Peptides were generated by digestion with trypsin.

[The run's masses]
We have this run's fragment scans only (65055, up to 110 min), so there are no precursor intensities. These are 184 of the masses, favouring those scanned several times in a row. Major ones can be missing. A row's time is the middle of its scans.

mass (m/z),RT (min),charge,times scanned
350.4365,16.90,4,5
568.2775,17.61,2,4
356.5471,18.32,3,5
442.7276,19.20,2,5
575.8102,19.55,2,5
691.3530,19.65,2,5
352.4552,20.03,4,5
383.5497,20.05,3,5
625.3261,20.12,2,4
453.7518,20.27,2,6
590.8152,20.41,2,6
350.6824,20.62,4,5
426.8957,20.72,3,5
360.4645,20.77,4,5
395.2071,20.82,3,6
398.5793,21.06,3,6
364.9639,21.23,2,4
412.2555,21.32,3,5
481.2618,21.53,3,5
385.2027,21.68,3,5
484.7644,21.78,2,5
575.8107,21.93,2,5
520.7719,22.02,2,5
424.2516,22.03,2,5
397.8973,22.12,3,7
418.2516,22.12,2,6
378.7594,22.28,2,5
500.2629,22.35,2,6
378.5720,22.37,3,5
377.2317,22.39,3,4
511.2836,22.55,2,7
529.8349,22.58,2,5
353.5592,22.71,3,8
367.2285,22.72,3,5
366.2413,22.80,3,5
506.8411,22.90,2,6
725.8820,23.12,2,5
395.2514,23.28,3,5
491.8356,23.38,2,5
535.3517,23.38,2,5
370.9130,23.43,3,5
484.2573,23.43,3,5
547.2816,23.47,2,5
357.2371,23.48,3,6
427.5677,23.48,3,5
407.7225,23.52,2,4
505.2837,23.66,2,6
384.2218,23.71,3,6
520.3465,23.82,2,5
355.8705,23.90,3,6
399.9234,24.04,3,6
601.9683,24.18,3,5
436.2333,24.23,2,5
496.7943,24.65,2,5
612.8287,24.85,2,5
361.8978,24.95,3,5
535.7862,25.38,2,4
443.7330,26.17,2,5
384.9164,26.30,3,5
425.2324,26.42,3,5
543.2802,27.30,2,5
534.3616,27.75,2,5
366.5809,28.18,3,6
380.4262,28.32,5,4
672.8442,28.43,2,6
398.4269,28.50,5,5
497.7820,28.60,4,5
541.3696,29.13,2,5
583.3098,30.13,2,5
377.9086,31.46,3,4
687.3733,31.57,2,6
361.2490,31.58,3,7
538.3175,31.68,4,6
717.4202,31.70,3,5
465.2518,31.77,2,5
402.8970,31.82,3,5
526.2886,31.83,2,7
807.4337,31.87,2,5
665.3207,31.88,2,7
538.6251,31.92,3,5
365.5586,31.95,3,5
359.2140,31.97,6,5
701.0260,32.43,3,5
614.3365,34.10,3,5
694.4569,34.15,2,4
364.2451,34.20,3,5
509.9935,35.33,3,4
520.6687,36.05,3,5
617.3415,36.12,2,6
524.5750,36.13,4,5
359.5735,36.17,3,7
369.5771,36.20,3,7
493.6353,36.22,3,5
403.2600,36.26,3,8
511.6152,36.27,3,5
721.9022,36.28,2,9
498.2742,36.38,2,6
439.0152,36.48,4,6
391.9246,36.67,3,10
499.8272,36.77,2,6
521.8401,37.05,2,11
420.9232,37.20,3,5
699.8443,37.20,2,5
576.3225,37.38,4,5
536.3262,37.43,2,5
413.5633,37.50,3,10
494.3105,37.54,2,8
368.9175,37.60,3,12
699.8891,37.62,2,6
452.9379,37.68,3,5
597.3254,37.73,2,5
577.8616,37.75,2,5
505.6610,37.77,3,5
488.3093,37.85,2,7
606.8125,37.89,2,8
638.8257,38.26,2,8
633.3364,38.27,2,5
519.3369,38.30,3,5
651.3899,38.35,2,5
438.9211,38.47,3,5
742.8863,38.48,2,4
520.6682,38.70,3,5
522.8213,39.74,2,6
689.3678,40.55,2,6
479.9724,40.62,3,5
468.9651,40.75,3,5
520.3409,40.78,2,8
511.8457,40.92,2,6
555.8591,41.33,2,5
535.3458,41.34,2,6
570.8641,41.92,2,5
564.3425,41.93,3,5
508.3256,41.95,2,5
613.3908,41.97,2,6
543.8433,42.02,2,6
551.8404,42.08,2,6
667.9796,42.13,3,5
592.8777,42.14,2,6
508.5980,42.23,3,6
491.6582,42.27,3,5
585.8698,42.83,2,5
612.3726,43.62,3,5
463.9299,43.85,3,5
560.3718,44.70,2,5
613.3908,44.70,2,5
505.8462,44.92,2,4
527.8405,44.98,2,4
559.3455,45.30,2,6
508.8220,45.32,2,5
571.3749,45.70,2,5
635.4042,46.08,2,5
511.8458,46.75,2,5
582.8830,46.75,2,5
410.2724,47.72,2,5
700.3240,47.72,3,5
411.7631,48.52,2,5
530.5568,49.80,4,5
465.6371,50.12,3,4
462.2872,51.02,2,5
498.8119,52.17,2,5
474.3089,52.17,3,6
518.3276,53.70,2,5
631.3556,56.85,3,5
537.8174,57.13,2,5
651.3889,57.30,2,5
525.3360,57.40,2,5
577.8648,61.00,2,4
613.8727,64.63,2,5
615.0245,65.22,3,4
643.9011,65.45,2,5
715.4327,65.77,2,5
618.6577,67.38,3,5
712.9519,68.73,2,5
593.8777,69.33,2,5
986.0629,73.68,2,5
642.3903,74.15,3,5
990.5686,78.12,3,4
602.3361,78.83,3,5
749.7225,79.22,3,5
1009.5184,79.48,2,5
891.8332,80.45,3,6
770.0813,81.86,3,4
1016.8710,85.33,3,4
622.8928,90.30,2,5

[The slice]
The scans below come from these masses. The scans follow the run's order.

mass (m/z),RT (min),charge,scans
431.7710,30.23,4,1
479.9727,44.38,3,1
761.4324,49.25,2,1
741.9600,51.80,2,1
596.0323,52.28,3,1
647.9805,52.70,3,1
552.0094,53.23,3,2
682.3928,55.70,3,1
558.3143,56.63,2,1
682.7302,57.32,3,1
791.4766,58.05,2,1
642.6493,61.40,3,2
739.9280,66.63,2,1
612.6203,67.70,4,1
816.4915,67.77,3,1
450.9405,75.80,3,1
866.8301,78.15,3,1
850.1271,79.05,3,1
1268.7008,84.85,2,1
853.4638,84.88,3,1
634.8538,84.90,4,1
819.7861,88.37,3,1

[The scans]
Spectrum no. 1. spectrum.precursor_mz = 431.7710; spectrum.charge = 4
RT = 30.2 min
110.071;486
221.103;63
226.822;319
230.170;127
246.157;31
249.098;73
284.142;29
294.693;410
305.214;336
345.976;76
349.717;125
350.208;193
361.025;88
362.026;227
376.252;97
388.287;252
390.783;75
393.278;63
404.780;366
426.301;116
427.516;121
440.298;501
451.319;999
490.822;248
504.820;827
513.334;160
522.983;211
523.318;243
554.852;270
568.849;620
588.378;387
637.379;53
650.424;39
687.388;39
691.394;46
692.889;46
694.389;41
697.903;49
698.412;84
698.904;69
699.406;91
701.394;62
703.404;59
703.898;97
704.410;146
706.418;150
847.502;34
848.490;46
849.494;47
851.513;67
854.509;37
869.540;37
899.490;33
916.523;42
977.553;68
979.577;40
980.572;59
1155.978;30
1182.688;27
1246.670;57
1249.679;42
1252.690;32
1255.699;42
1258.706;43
Assignments: {"y1": 451.319, "y2": 588.378, "y2(2+)": 294.693, "y5": 916.523, "b1": 376.252, "b2(2+)": 404.780, "b3(2+)": 440.298, "b4(2+)": 504.820, "b5(2+)": 568.849, "b6(2+)": 637.379, "y3-NH3": 699.406, "y3-NH3(2+)": 350.208, "y5-NH3": 899.490, "prec-NH3(4+)": 427.516, "Imm-H": 110.071, "tag ion": 305.214}
Candidate sequences: {"(tmtpro)-AK(tmtpro)AEQHK(tmtpro)": "secure"}

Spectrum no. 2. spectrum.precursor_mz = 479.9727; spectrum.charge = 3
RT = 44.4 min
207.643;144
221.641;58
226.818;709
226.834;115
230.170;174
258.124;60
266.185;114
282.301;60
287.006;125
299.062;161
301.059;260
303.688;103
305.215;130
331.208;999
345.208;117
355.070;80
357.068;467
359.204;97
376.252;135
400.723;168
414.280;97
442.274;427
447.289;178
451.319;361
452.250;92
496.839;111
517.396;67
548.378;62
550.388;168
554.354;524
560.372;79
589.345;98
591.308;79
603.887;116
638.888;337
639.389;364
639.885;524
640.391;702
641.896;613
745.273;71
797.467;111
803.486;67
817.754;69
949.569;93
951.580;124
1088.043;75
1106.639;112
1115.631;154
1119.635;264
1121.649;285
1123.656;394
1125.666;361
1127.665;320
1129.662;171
Assignments: {"y3": 331.208, "b1": 376.252, "b2": 447.289, "b3": 560.372, "b4(2+)": 496.839, "b5(2+)": 554.354, "b6(2+)": 603.887, "tag ion": 305.215}
Candidate sequences: {"(tmtpro)-AAIK(tmtpro)DVGR": "favoured", "(tmtpro)-AALK(tmtpro)DVGR": "outside chance"}
I/L variants: identical fragment masses.

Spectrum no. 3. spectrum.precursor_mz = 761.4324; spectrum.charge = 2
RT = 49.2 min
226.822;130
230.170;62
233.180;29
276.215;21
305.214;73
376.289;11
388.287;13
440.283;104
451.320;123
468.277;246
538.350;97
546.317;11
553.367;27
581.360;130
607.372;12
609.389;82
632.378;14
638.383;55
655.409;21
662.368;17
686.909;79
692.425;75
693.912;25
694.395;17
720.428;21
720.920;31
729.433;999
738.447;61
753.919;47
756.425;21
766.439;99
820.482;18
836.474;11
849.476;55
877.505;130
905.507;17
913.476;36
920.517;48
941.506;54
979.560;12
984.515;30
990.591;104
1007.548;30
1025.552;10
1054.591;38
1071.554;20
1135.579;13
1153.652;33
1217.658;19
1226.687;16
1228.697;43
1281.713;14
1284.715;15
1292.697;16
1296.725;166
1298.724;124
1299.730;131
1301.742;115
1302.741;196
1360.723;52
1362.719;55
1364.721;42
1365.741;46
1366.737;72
Assignments: {"y1": 451.320, "y2": 538.350, "y3": 609.389, "y4": 756.425, "y6": 941.506, "y7": 1054.591, "b1": 468.277, "b2": 581.360, "b3": 638.383, "b4": 766.439, "b5": 913.476, "b6": 984.515, "b7": 1071.554, "y4-CH4SO": 692.425, "y5-CH4SO": 820.482, "y6-CH4SO": 877.505, "y7-CH4SO": 990.591, "b5-CH4SO": 849.476, "b6-CH4SO": 920.517, "b7-CH4SO": 1007.548, "a1": 440.283, "a2": 553.367, "a4": 738.447, "prec-CH4SO(2+)": 729.433, "tag ion": 305.214}
Candidate sequences: {"(tmtpro)-YLGQM(ox)ASK(tmtpro)": "secure"}

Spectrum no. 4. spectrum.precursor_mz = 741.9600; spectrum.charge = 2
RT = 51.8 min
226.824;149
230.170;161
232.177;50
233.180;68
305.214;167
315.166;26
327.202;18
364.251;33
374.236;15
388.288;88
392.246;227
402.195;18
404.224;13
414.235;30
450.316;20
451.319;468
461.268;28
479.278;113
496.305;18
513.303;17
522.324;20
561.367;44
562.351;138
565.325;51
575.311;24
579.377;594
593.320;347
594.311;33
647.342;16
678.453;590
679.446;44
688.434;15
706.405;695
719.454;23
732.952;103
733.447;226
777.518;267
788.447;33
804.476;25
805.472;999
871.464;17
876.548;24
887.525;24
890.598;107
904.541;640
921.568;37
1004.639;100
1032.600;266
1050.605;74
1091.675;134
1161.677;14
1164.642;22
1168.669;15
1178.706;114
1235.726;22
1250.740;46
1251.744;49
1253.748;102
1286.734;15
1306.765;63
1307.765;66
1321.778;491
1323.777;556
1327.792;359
Assignments: {"y1": 451.319, "y2": 579.377, "y4": 777.518, "y5": 890.598, "y6": 1004.639, "y7": 1091.675, "b1": 392.246, "b2": 479.278, "b3": 593.320, "b4": 706.405, "b5": 805.472, "b6": 904.541, "b7": 1032.600, "y2-H2O": 561.367, "y2-NH3": 562.351, "b2-H2O": 461.268, "b3-H2O": 575.311, "b5-NH3": 788.447, "a1": 364.251, "a3": 565.325, "a6": 876.548, "prec-H2O(2+)": 732.952, "prec-NH3(2+)": 733.447, "int(SNL)": 315.166, "int(NLV)": 327.202, "int(SNLV)": 414.235, "tag ion": 305.214}
Candidate sequences: {"(tmtpro)-SSNLVVQK(tmtpro)": "secure"}

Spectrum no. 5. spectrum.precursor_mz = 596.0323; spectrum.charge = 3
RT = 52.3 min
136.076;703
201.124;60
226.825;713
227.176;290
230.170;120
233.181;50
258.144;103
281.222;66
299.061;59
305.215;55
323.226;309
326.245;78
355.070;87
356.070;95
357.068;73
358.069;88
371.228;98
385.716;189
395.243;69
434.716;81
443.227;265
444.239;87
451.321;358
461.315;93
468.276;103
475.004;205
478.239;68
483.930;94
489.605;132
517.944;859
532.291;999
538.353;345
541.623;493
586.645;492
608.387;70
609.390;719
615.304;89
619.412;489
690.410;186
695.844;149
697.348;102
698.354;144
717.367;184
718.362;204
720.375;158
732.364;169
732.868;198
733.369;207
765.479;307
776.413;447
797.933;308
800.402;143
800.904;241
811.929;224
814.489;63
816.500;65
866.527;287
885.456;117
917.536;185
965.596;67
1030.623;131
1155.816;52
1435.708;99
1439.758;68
Assignments: {"y1": 451.321, "y3": 619.412, "b4": 690.410, "b6": 917.536, "b7": 1030.623, "tag ion": 305.215}
Candidate sequences: {"(tmtpro)-NVTAVQLHPAK(tmtpro)": "uncertain"}

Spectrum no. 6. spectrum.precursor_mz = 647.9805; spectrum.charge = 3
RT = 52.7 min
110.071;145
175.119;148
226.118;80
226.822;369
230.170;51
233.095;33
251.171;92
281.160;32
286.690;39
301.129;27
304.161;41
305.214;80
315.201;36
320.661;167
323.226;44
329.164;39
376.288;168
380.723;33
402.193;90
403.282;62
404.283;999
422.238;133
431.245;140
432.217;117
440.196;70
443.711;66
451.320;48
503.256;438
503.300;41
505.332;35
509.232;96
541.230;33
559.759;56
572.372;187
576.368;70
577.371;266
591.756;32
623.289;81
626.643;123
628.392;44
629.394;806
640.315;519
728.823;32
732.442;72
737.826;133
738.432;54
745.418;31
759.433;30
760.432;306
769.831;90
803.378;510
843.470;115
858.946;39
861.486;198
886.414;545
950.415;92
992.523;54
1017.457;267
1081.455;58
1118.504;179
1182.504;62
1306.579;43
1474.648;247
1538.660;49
Assignments: {"y1": 175.119, "y2": 304.161, "y3": 432.217, "y4": 503.256, "y5": 640.315, "y5(2+)": 320.661, "y6": 803.378, "y6(2+)": 402.193, "y7": 950.415, "y8": 1081.455, "y8(2+)": 541.230, "y9": 1182.504, "y9(2+)": 591.756, "y13": 1538.660, "y13(2+)": 769.831, "b1": 404.283, "b3": 572.372, "b4": 629.394, "b5": 760.432, "b6": 861.486, "b7": 992.523, "y5-NH3": 623.289, "y7-CH4SO": 886.414, "y8-CH4SO": 1017.457, "y8-CH4SO(2+)": 509.232, "y9-CH4SO": 1118.504, "y9-CH4SO(2+)": 559.759, "y13-CH4SO": 1474.648, "y13-CH4SO(2+)": 737.826, "b6-H2O": 843.470, "a1": 376.288, "a5": 732.442, "int(PAG)": 226.118, "int(MT)": 233.095, "int(YH)": 301.129, "Imm-H": 110.071, "tag ion": 305.214}
Candidate sequences: {"(tmtpro)-VPAGMTMM(ox)YHAQER": "secure"}

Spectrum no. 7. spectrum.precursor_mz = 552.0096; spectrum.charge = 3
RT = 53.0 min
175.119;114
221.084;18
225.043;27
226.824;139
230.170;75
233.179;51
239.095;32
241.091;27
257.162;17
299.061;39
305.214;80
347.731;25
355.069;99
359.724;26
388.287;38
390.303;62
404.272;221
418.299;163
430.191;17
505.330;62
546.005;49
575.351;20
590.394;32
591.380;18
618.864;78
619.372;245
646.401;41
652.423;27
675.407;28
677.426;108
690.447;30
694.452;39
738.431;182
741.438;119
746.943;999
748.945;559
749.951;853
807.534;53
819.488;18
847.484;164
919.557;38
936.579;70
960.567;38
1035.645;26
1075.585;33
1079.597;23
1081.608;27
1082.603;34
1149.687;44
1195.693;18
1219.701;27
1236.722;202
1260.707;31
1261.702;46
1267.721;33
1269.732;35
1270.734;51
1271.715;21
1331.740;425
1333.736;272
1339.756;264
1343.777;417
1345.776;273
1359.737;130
Assignments: {"y1": 175.119, "y3": 694.452, "y3(2+)": 347.731, "y4": 807.534, "y4(2+)": 404.272, "y5": 936.579, "y6": 1035.645, "y7": 1149.687, "y7(2+)": 575.351, "y8": 1236.722, "y8(2+)": 618.864, "b1": 418.299, "b2": 505.330, "b3": 619.372, "b5": 847.484, "b6": 960.567, "y2-NH3": 590.394, "y3-NH3": 677.426, "y5-NH3": 919.557, "y8-NH3": 1219.701, "a1": 390.303, "a3": 591.380, "a5": 819.488, "prec-H2O(3+)": 546.005, "int(SNVE)": 430.191, "tag ion": 305.214}
Candidate sequences: {"(tmtpro)-ISNVELSK(tmtpro)R": "secure"}

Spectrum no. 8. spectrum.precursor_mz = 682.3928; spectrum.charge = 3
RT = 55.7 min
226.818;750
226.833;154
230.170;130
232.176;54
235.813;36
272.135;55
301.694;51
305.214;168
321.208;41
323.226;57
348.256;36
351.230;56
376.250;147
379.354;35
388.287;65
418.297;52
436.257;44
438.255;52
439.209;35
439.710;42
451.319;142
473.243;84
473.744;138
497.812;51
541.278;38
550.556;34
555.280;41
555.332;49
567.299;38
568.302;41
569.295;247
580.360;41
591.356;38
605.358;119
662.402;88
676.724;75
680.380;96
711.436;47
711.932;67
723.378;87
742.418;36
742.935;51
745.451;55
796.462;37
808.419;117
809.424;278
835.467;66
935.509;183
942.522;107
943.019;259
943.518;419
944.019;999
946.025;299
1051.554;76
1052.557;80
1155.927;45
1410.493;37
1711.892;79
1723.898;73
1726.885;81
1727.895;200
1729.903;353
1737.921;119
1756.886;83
Assignments: {"y6": 723.378, "y9": 1051.554, "y12(2+)": 835.467, "b1": 376.250, "b4(2+)": 497.812, "b6(2+)": 605.358, "b8(2+)": 711.436, "y2-NH3": 272.135, "b10-H2O(2+)": 796.462, "a1": 348.256, "prec-NH3(3+)": 676.724, "tag ion": 305.214, "b8(2+)+i": 711.932, "y9+i": 1052.557}
Candidate sequences: {"(tmtpro)-AGEK(tmtpro)NTIVTSFNR": "probable"}

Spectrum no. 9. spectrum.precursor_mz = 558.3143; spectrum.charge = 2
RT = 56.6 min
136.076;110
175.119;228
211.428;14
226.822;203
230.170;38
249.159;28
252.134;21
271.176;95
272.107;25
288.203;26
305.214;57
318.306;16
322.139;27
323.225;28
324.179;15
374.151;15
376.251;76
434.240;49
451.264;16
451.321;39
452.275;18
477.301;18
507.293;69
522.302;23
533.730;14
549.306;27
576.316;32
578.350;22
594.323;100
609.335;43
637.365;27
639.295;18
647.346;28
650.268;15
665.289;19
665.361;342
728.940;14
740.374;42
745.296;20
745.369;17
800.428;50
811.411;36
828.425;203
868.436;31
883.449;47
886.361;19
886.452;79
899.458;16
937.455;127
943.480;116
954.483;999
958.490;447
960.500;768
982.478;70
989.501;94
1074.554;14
Assignments: {"y1": 175.119, "y2": 288.203, "y3": 451.264, "y4": 522.302, "y5": 609.335, "y6": 740.374, "b1": 376.251, "b2": 507.293, "b3": 594.323, "b4": 665.361, "b5": 828.425, "y2-NH3": 271.176, "y3-NH3": 434.240, "b3-H2O": 576.316, "b4-H2O": 647.346, "a4": 637.365, "a5": 800.428, "prec-H2O(2+)": 549.306, "int(SAY)": 322.139, "Imm-Y": 136.076, "tag ion": 305.214}
Candidate sequences: {"(tmtpro)-AMSAYLR": "secure"}

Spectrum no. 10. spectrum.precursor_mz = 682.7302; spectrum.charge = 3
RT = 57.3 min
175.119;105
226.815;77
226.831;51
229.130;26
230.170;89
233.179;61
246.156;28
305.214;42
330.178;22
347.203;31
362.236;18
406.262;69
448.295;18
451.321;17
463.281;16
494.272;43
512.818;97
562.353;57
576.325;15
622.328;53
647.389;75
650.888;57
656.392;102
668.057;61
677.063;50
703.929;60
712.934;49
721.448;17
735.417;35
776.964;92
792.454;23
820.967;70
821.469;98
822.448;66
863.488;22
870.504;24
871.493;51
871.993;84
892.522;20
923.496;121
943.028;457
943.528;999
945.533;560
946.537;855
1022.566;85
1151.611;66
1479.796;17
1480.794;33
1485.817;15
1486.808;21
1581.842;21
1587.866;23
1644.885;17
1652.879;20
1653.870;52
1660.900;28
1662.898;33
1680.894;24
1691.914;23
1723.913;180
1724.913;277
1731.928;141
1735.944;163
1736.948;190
Assignments: {"y1": 175.119, "y2": 246.156, "y3": 347.203, "y4": 494.272, "y5": 622.328, "y6": 735.417, "y7": 822.448, "y8": 923.496, "y9": 1022.566, "y10": 1151.611, "y11(2+)": 792.454, "y12(2+)": 820.967, "b1": 406.262, "b2": 463.281, "b3(2+)": 448.295, "b4(2+)": 512.818, "b5(2+)": 562.353, "b7(2+)": 656.392, "b8(2+)": 712.934, "b9(2+)": 776.964, "y2-NH3": 229.130, "y3-NH3": 330.178, "b7-H2O(2+)": 647.389, "b8-H2O(2+)": 703.929, "prec-NH3(3+)": 677.063, "tag ion": 305.214, "y12(2+)+i": 821.469}
Candidate sequences: {"(tmtpro)-TGK(tmtpro)EVTSIQFTAR": "secure"}

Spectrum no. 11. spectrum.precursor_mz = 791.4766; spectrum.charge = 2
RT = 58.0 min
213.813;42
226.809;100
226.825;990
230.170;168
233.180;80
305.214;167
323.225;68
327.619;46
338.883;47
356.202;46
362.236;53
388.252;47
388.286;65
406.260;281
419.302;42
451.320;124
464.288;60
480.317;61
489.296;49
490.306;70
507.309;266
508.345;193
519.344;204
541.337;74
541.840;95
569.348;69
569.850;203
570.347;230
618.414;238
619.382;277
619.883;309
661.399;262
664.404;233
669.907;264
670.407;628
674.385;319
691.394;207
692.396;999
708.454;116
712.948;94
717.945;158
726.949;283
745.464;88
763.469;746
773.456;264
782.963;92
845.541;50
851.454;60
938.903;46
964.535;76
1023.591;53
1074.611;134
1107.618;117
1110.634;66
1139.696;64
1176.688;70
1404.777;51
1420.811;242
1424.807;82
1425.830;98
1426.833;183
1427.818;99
Assignments: {"y1": 451.320, "y2": 508.345, "y5": 851.454, "y6": 964.535, "y8": 1176.688, "b1": 406.260, "b2": 519.344, "b3": 618.414, "b5": 845.541, "b7": 1074.611, "prec-NH3(2+)": 782.963, "tag ion": 305.214}
Candidate sequences: {"(tmtpro)-TLVLNNN(deam)GK(tmtpro)": "probable"}

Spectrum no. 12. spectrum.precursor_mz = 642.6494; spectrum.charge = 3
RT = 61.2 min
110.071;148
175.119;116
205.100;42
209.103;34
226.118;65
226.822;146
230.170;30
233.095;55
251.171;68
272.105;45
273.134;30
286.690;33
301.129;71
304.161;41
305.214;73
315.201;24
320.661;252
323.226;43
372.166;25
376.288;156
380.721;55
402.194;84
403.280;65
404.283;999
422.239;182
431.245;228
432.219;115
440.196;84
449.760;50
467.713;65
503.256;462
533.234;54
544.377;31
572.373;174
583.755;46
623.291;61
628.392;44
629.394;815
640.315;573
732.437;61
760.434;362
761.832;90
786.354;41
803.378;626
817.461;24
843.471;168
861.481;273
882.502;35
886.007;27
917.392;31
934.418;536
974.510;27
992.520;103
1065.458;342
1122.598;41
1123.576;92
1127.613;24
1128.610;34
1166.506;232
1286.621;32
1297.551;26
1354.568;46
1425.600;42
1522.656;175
Relative to scan 6, this peptide measures about 15.99 Da lighter. Recurring here: scan 6's y1, y2, y3, y4, y5, y5(2+), y6 and y6(2+). Shifted by that mass, divided by the ion's charge: that scan's y7 to 934.418, y8 to 1065.458, y8(2+) to 533.234, y9 to 1166.506, y9(2+) to 583.755.
Assignments: {"y1": 175.119, "y2": 304.161, "y3": 432.219, "y4": 503.256, "y5": 640.315, "y5(2+)": 320.661, "y6": 803.378, "y6(2+)": 402.194, "y7": 934.418, "y7(2+)": 467.713, "y8": 1065.458, "y8(2+)": 533.234, "y9": 1166.506, "y9(2+)": 583.755, "y10": 1297.551, "y11": 1354.568, "y12": 1425.600, "y13": 1522.656, "y13(2+)": 761.832, "b1": 404.283, "b3": 572.373, "b4": 629.394, "b5": 760.434, "b6": 861.481, "b7": 992.520, "b9": 1286.621, "y5-NH3": 623.291, "y6-NH3": 786.354, "y7-NH3": 917.392, "b6-H2O": 843.471, "b7-H2O": 974.510, "a1": 376.288, "a3": 544.377, "a5": 732.437, "int(MT-CO)": 205.100, "int(HA)": 209.103, "int(PAG)": 226.118, "int(MT)": 233.095, "int(YH-CO)": 273.134, "int(YH)": 301.129, "int(YHA)": 372.166, "Imm-H": 110.071, "tag ion": 305.214}
Candidate sequences: {"(tmtpro)-VPAGMTMMYHAQER": "secure"}

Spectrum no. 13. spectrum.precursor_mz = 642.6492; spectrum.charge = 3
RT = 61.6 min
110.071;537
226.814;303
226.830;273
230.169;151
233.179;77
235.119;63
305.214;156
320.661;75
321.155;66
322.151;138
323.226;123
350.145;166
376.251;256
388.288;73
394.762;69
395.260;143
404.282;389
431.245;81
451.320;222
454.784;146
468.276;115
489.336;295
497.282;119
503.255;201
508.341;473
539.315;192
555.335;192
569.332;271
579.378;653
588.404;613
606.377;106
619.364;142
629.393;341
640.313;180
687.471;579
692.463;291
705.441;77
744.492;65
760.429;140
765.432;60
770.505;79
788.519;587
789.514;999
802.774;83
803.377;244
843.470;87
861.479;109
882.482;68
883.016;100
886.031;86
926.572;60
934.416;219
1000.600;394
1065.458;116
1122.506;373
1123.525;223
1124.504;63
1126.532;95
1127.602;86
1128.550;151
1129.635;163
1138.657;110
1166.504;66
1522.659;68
Same precursor as scan 12 and at about the same time. Shared peaks include scan 12's y4, y5, y5(2+), y6, y7, y8, y9 and y13.
Assignments: {"y4": 503.255, "y5": 640.313, "y5(2+)": 320.661, "y6": 803.377, "y7": 934.416, "y8": 1065.458, "y9": 1166.504, "y13": 1522.659, "b1": 404.282, "b4": 629.393, "b5": 760.429, "b6": 861.479, "b6-H2O": 843.470, "Imm-H": 110.071, "tag ion": 305.214}
Candidate sequences: {"(tmtpro)-VPAGMTMMYHAQER": "secure"}
Probably co-isolated: (tmtpro)-AIVVTPDHPLAGK(tmtpro), charge 3, m/z 642.73; its peaks: y1 451.320, b2 489.336, y2 508.341, y3 579.378, b3 588.404, b4 687.471, y4 692.463, b5 788.519, y5 789.514, y6 926.572, b7 1000.600, y8 1138.657

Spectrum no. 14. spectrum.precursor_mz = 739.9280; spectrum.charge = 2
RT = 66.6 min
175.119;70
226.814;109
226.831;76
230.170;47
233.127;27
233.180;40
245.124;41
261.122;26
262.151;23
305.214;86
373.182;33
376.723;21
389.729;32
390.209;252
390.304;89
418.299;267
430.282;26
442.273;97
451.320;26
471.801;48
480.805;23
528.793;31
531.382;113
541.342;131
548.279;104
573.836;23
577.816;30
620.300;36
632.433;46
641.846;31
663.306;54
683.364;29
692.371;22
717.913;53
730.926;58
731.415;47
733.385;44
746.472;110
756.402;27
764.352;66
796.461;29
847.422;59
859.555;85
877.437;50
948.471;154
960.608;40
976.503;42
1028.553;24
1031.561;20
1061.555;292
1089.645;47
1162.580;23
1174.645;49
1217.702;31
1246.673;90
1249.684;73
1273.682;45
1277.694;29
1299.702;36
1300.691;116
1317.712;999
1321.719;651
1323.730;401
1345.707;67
Assignments: {"y1": 175.119, "y2": 262.151, "y4": 390.209, "y6": 620.300, "y7": 733.385, "y8": 847.422, "y9": 948.471, "y10": 1061.555, "b1": 418.299, "b2": 531.382, "b3": 632.433, "b4": 746.472, "b5": 859.555, "b6": 960.608, "b7": 1089.645, "b9": 1217.702, "y2-NH3": 245.124, "y4-NH3": 373.182, "a1": 390.304, "prec-H2O(2+)": 730.926, "prec-NH3(2+)": 731.415, "tag ion": 305.214}
Candidate sequences: {"(tmtpro)-IITNLTEGASR": "secure"}

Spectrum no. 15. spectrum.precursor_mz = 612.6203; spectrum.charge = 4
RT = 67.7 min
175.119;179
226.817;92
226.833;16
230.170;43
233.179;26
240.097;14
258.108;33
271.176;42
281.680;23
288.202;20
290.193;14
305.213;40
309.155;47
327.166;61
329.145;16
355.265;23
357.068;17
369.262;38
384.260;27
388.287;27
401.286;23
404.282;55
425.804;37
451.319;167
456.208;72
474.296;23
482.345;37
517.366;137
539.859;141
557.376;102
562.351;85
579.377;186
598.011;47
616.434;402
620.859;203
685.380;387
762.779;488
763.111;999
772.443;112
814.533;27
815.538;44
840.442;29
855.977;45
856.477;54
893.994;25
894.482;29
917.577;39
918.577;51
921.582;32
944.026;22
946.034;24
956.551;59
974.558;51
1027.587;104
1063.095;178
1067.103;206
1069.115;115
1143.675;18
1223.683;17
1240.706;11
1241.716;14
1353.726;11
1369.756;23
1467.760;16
Assignments: {"y1": 175.119, "y2": 288.202, "y3": 401.286, "y5": 557.376, "y9": 956.551, "y10": 1027.587, "y12": 1240.706, "y12(2+)": 620.859, "y13": 1369.756, "y13(2+)": 685.380, "y16(2+)": 855.977, "b1(2+)": 369.262, "b2(2+)": 425.804, "b3(2+)": 482.345, "b4(2+)": 539.859, "b7(3+)": 474.296, "b11(3+)": 598.011, "b13(2+)": 974.558, "y2-NH3": 271.176, "y3-NH3": 384.260, "y12-NH3": 1223.683, "y14-NH3": 1467.760, "int(AGE-H2O)": 240.097, "int(AGE)": 258.108, "tag ion": 305.213, "y16(2+)+i": 856.477, "y12+i": 1241.716}
Candidate sequences: {"(tmtpro)-K(tmtpro)LLDEGRAGENVGVLLR": "secure"}

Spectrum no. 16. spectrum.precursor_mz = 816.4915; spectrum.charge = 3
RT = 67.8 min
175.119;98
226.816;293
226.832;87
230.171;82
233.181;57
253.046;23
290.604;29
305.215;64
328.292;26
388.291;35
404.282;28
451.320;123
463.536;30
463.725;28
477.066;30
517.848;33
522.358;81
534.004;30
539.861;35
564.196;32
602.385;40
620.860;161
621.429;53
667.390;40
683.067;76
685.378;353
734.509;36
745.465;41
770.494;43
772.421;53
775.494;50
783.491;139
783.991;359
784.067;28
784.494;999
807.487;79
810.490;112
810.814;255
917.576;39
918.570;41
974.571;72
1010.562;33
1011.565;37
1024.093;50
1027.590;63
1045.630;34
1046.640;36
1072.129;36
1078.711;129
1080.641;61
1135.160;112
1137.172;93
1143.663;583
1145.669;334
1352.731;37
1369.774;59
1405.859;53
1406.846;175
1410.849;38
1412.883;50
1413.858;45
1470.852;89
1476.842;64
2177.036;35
Same neutral mass as scan 15, in a different charge state and at about the same time. Recurring here: scan 15's b4(2+), b13(2+), y1, y10, y12(2+), y13 and y13(2+).
Assignments: {"y1": 175.119, "y7": 770.494, "y10": 1027.590, "y12(2+)": 620.860, "y13": 1369.774, "y13(2+)": 685.378, "b4": 1078.711, "b4(2+)": 539.861, "b13(2+)": 974.571, "b14(2+)": 1024.093, "b15(2+)": 1080.641, "b16(2+)": 1137.172, "y10-NH3": 1010.562, "y13-NH3": 1352.731, "b15-NH3(2+)": 1072.129, "prec-H2O(3+)": 810.490, "prec-NH3(3+)": 810.814, "tag ion": 305.215, "y10-NH3+i": 1011.565}
Candidate sequences: {"(tmtpro)-K(tmtpro)LLDEGRAGENVGVLLR": "secure"}

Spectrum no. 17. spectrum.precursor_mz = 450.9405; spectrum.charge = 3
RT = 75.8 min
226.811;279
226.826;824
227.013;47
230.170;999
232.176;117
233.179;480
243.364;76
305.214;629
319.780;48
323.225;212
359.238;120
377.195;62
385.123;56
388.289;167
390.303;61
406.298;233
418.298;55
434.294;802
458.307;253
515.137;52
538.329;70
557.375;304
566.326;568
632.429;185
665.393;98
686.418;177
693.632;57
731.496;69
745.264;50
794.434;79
Assignments: {"y3": 359.238, "y4": 458.307, "y5": 557.375, "y6": 686.418, "b2": 566.326, "b3": 665.393, "b4": 794.434, "a2": 538.329, "tag ion": 305.214}
Candidate sequences: {"(tmtpro)-FNVEVVAIR": "secure"}

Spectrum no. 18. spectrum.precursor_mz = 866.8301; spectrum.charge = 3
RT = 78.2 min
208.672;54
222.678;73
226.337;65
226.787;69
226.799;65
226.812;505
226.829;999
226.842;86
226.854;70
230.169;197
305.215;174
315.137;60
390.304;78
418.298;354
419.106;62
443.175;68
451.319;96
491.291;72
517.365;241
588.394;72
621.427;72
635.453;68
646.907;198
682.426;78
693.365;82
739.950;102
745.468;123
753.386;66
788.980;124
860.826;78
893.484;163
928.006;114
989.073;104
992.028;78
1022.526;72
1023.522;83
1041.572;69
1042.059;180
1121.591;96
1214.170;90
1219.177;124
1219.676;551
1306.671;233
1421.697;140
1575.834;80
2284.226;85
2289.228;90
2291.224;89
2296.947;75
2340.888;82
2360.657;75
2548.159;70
Assignments: {"y7": 693.365, "y9": 893.484, "y10": 1022.526, "y11": 1121.591, "y13": 1306.671, "y14": 1421.697, "y16(2+)": 992.028, "y17(2+)": 1041.572, "b1": 418.298, "b2": 517.365, "b4": 745.468, "b6(2+)": 646.907, "b7(2+)": 682.426, "b9(2+)": 788.980, "b13(2+)": 989.073, "a1": 390.304, "prec-H2O(3+)": 860.826, "tag ion": 305.215, "y10+i": 1023.522}
Candidate sequences: {"(tmtpro)-LVVEK(tmtpro)DANVESLAFATGAR": "secure"}

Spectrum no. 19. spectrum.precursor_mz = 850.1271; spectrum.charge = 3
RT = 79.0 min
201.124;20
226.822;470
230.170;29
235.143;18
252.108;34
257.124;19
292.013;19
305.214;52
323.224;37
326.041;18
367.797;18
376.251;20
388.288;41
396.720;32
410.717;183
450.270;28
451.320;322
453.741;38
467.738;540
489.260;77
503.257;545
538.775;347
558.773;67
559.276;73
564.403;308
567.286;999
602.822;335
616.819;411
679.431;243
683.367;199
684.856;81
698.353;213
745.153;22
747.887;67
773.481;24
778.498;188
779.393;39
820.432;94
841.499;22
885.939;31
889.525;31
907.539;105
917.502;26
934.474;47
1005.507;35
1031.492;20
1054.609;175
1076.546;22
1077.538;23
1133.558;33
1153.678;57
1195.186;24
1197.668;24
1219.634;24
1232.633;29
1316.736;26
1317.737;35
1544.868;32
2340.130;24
Assignments: {"y1": 451.320, "y2": 564.403, "y3": 679.431, "y4": 778.498, "y5": 907.539, "y6": 1054.609, "y7": 1153.678, "y8": 1316.736, "b3": 683.367, "b4": 820.432, "b4(2+)": 410.717, "b5": 934.474, "b5(2+)": 467.738, "b6": 1005.507, "b6(2+)": 503.257, "b7": 1076.546, "b7(2+)": 538.775, "b8": 1133.558, "b8(2+)": 567.286, "b9": 1232.633, "b9(2+)": 616.819, "b10(2+)": 698.353, "b11(2+)": 747.887, "b13(2+)": 885.939, "y5-H2O": 889.525, "b8-NH3(2+)": 558.773, "int(HN)": 252.108, "int(NAA)": 257.124, "tag ion": 305.214, "b8-NH3(2+)+i": 559.276, "y8+i": 1317.737}
Candidate sequences: {"(tmtpro)-NTYHNAAGVYVFEVDLK(tmtpro)": "secure"}

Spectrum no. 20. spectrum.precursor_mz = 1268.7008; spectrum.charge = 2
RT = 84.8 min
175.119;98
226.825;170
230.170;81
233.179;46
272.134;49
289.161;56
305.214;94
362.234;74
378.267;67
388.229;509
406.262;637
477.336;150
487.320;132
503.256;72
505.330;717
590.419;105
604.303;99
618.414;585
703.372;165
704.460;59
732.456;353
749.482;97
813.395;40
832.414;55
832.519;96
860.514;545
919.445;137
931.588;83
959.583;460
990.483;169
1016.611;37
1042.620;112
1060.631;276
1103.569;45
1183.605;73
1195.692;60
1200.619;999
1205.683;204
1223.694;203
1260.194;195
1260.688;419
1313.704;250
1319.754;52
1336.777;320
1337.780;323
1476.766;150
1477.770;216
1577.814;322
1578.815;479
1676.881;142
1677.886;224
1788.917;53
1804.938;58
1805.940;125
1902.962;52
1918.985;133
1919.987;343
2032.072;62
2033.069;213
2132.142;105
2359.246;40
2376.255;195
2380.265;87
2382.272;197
Assignments: {"y1": 175.119, "y2": 289.161, "y3": 388.229, "y4": 503.256, "y5": 604.303, "y6": 703.372, "y7": 832.414, "y8": 919.445, "y9": 990.483, "y10": 1103.569, "y11": 1200.619, "y12": 1313.704, "y13": 1476.766, "y14": 1577.814, "y15": 1676.881, "y16": 1804.938, "y17": 1918.985, "y18": 2032.072, "b1": 406.262, "b2": 505.330, "b3": 618.414, "b4": 732.456, "b5": 860.514, "b6": 959.583, "b7": 1060.631, "b8": 1223.694, "b9": 1336.777, "y2-NH3": 272.134, "b2-H2O": 487.320, "b7-H2O": 1042.620, "b8-H2O": 1205.683, "b9-NH3": 1319.754, "b17-NH3": 2132.142, "a1": 378.267, "a2": 477.336, "a3": 590.419, "a4": 704.460, "a5": 832.519, "a6": 931.588, "a8": 1195.692, "prec-NH3(2+)": 1260.194, "tag ion": 305.214, "prec-NH3(2+)+i": 1260.688, "b9+i": 1337.780, "y13+i": 1477.770, "y14+i": 1578.815, "y15+i": 1677.886}
Candidate sequences: {"(tmtpro)-TVINQVTYLPIASEVTDVNR": "secure"}

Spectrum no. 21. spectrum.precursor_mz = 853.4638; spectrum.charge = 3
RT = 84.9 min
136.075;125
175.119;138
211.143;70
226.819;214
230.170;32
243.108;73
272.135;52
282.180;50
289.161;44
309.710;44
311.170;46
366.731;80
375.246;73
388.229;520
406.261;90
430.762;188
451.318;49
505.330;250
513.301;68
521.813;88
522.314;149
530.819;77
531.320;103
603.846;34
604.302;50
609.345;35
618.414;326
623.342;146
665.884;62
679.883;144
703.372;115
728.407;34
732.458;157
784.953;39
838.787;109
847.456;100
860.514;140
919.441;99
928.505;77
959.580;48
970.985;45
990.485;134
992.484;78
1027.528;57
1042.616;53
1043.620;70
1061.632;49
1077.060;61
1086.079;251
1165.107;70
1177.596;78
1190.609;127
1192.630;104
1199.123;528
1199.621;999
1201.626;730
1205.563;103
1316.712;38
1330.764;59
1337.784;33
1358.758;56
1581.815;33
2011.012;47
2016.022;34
Assignments: no assignments
Candidate sequences: none found

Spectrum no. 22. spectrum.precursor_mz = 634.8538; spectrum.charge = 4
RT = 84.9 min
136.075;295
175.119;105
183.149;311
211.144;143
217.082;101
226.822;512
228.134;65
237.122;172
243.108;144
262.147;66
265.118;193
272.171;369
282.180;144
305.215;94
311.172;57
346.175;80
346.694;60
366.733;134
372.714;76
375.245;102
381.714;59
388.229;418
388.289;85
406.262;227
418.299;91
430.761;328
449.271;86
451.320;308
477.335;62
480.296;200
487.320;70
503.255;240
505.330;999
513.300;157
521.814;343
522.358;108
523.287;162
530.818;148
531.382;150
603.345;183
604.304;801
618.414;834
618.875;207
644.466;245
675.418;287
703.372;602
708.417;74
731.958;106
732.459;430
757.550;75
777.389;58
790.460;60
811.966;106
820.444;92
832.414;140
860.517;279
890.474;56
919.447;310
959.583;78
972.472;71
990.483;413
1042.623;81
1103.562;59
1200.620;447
The same neutral mass as scan 20, in a different charge state and at about the same time. The peaks in common include scan 20's y4, y5, y6, y7, y8, y9, y10 and y11.
Assignments: {"y1": 175.119, "y3": 388.229, "y4": 503.255, "y5": 604.304, "y6": 703.372, "y7": 832.414, "y8": 919.447, "y9": 990.483, "y10": 1103.562, "y11": 1200.620, "b1": 406.262, "b2": 505.330, "b3": 618.414, "b4": 732.459, "b5": 860.517, "b6": 959.583, "y9-H2O": 972.472, "b2-H2O": 487.320, "b7-H2O": 1042.623, "a2": 477.335, "int(LP-CO)": 183.149, "int(LP)": 211.144, "int(SE)": 217.082, "int(IN)": 228.134, "int(TY-CO)": 237.122, "int(NQ)": 243.108, "int(TY)": 265.118, "int(PIA)": 282.180, "Imm-Y": 136.075, "tag ion": 305.215}
Candidate sequences: {"(tmtpro)-TVINQVTYLPIASEVTDVNR": "secure"}

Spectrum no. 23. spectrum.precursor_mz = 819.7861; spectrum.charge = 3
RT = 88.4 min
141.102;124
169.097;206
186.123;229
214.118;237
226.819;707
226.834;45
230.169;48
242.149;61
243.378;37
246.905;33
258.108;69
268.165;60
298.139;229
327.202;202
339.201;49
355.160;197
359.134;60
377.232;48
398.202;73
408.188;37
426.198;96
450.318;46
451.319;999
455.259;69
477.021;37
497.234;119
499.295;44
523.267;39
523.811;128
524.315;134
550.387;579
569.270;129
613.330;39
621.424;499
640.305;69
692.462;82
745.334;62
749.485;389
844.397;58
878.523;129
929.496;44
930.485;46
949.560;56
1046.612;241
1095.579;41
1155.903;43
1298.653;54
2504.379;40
Assignments: {"y1": 451.319, "y2": 550.387, "y3": 621.424, "y4": 692.462, "y5": 749.485, "y6": 878.523, "y7": 949.560, "y8": 1046.612, "y8(2+)": 523.811, "b2": 214.118, "b3": 327.202, "b4": 455.259, "b12": 1298.653, "a2": 186.123, "int(PA-CO)": 141.102, "int(PA)": 169.097, "int(LQ)": 242.149, "int(AEG)": 258.108, "int(PIG)": 268.165, "int(PAE)": 298.139, "int(LQP)": 339.201, "int(PAEG)": 355.160, "int(GWD)": 359.134, "int(PAEGA)": 426.198, "int(PAEGAA)": 497.234, "int(PIGWD)": 569.270, "int(PIGWDA)": 640.305, "y8(2+)+i": 524.315}
Candidate sequences: {"NVLQPIGWDAFGLPAEGAAVK(tmtpro)": "secure"}

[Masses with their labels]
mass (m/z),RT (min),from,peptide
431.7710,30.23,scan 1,(tmtpro)-AK(tmtpro)AEQHK(tmtpro)
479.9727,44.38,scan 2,(tmtpro)-AAIK(tmtpro)DVGR (I or L uncertain)
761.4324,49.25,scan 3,(tmtpro)-YLGQM(ox)ASK(tmtpro)
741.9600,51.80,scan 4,(tmtpro)-SSNLVVQK(tmtpro)
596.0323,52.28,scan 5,(tmtpro)-NVTAVQLHPAK(tmtpro) (uncertain)
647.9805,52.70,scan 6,(tmtpro)-VPAGMTMM(ox)YHAQER
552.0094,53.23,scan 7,(tmtpro)-ISNVELSK(tmtpro)R
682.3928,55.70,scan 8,(tmtpro)-AGEK(tmtpro)NTIVTSFNR
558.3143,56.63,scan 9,(tmtpro)-AMSAYLR
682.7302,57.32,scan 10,(tmtpro)-TGK(tmtpro)EVTSIQFTAR
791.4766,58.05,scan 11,(tmtpro)-TLVLNNN(deam)GK(tmtpro)
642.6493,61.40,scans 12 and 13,(tmtpro)-VPAGMTMMYHAQER
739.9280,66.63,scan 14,(tmtpro)-IITNLTEGASR
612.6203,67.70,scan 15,(tmtpro)-K(tmtpro)LLDEGRAGENVGVLLR
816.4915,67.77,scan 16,(tmtpro)-K(tmtpro)LLDEGRAGENVGVLLR
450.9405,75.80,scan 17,(tmtpro)-FNVEVVAIR
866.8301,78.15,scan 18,(tmtpro)-LVVEK(tmtpro)DANVESLAFATGAR
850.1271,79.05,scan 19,(tmtpro)-NTYHNAAGVYVFEVDLK(tmtpro)
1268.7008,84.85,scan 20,(tmtpro)-TVINQVTYLPIASEVTDVNR
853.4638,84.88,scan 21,unlabelled
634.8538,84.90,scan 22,(tmtpro)-TVINQVTYLPIASEVTDVNR
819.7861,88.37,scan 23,NVLQPIGWDAFGLPAEGAAVK(tmtpro)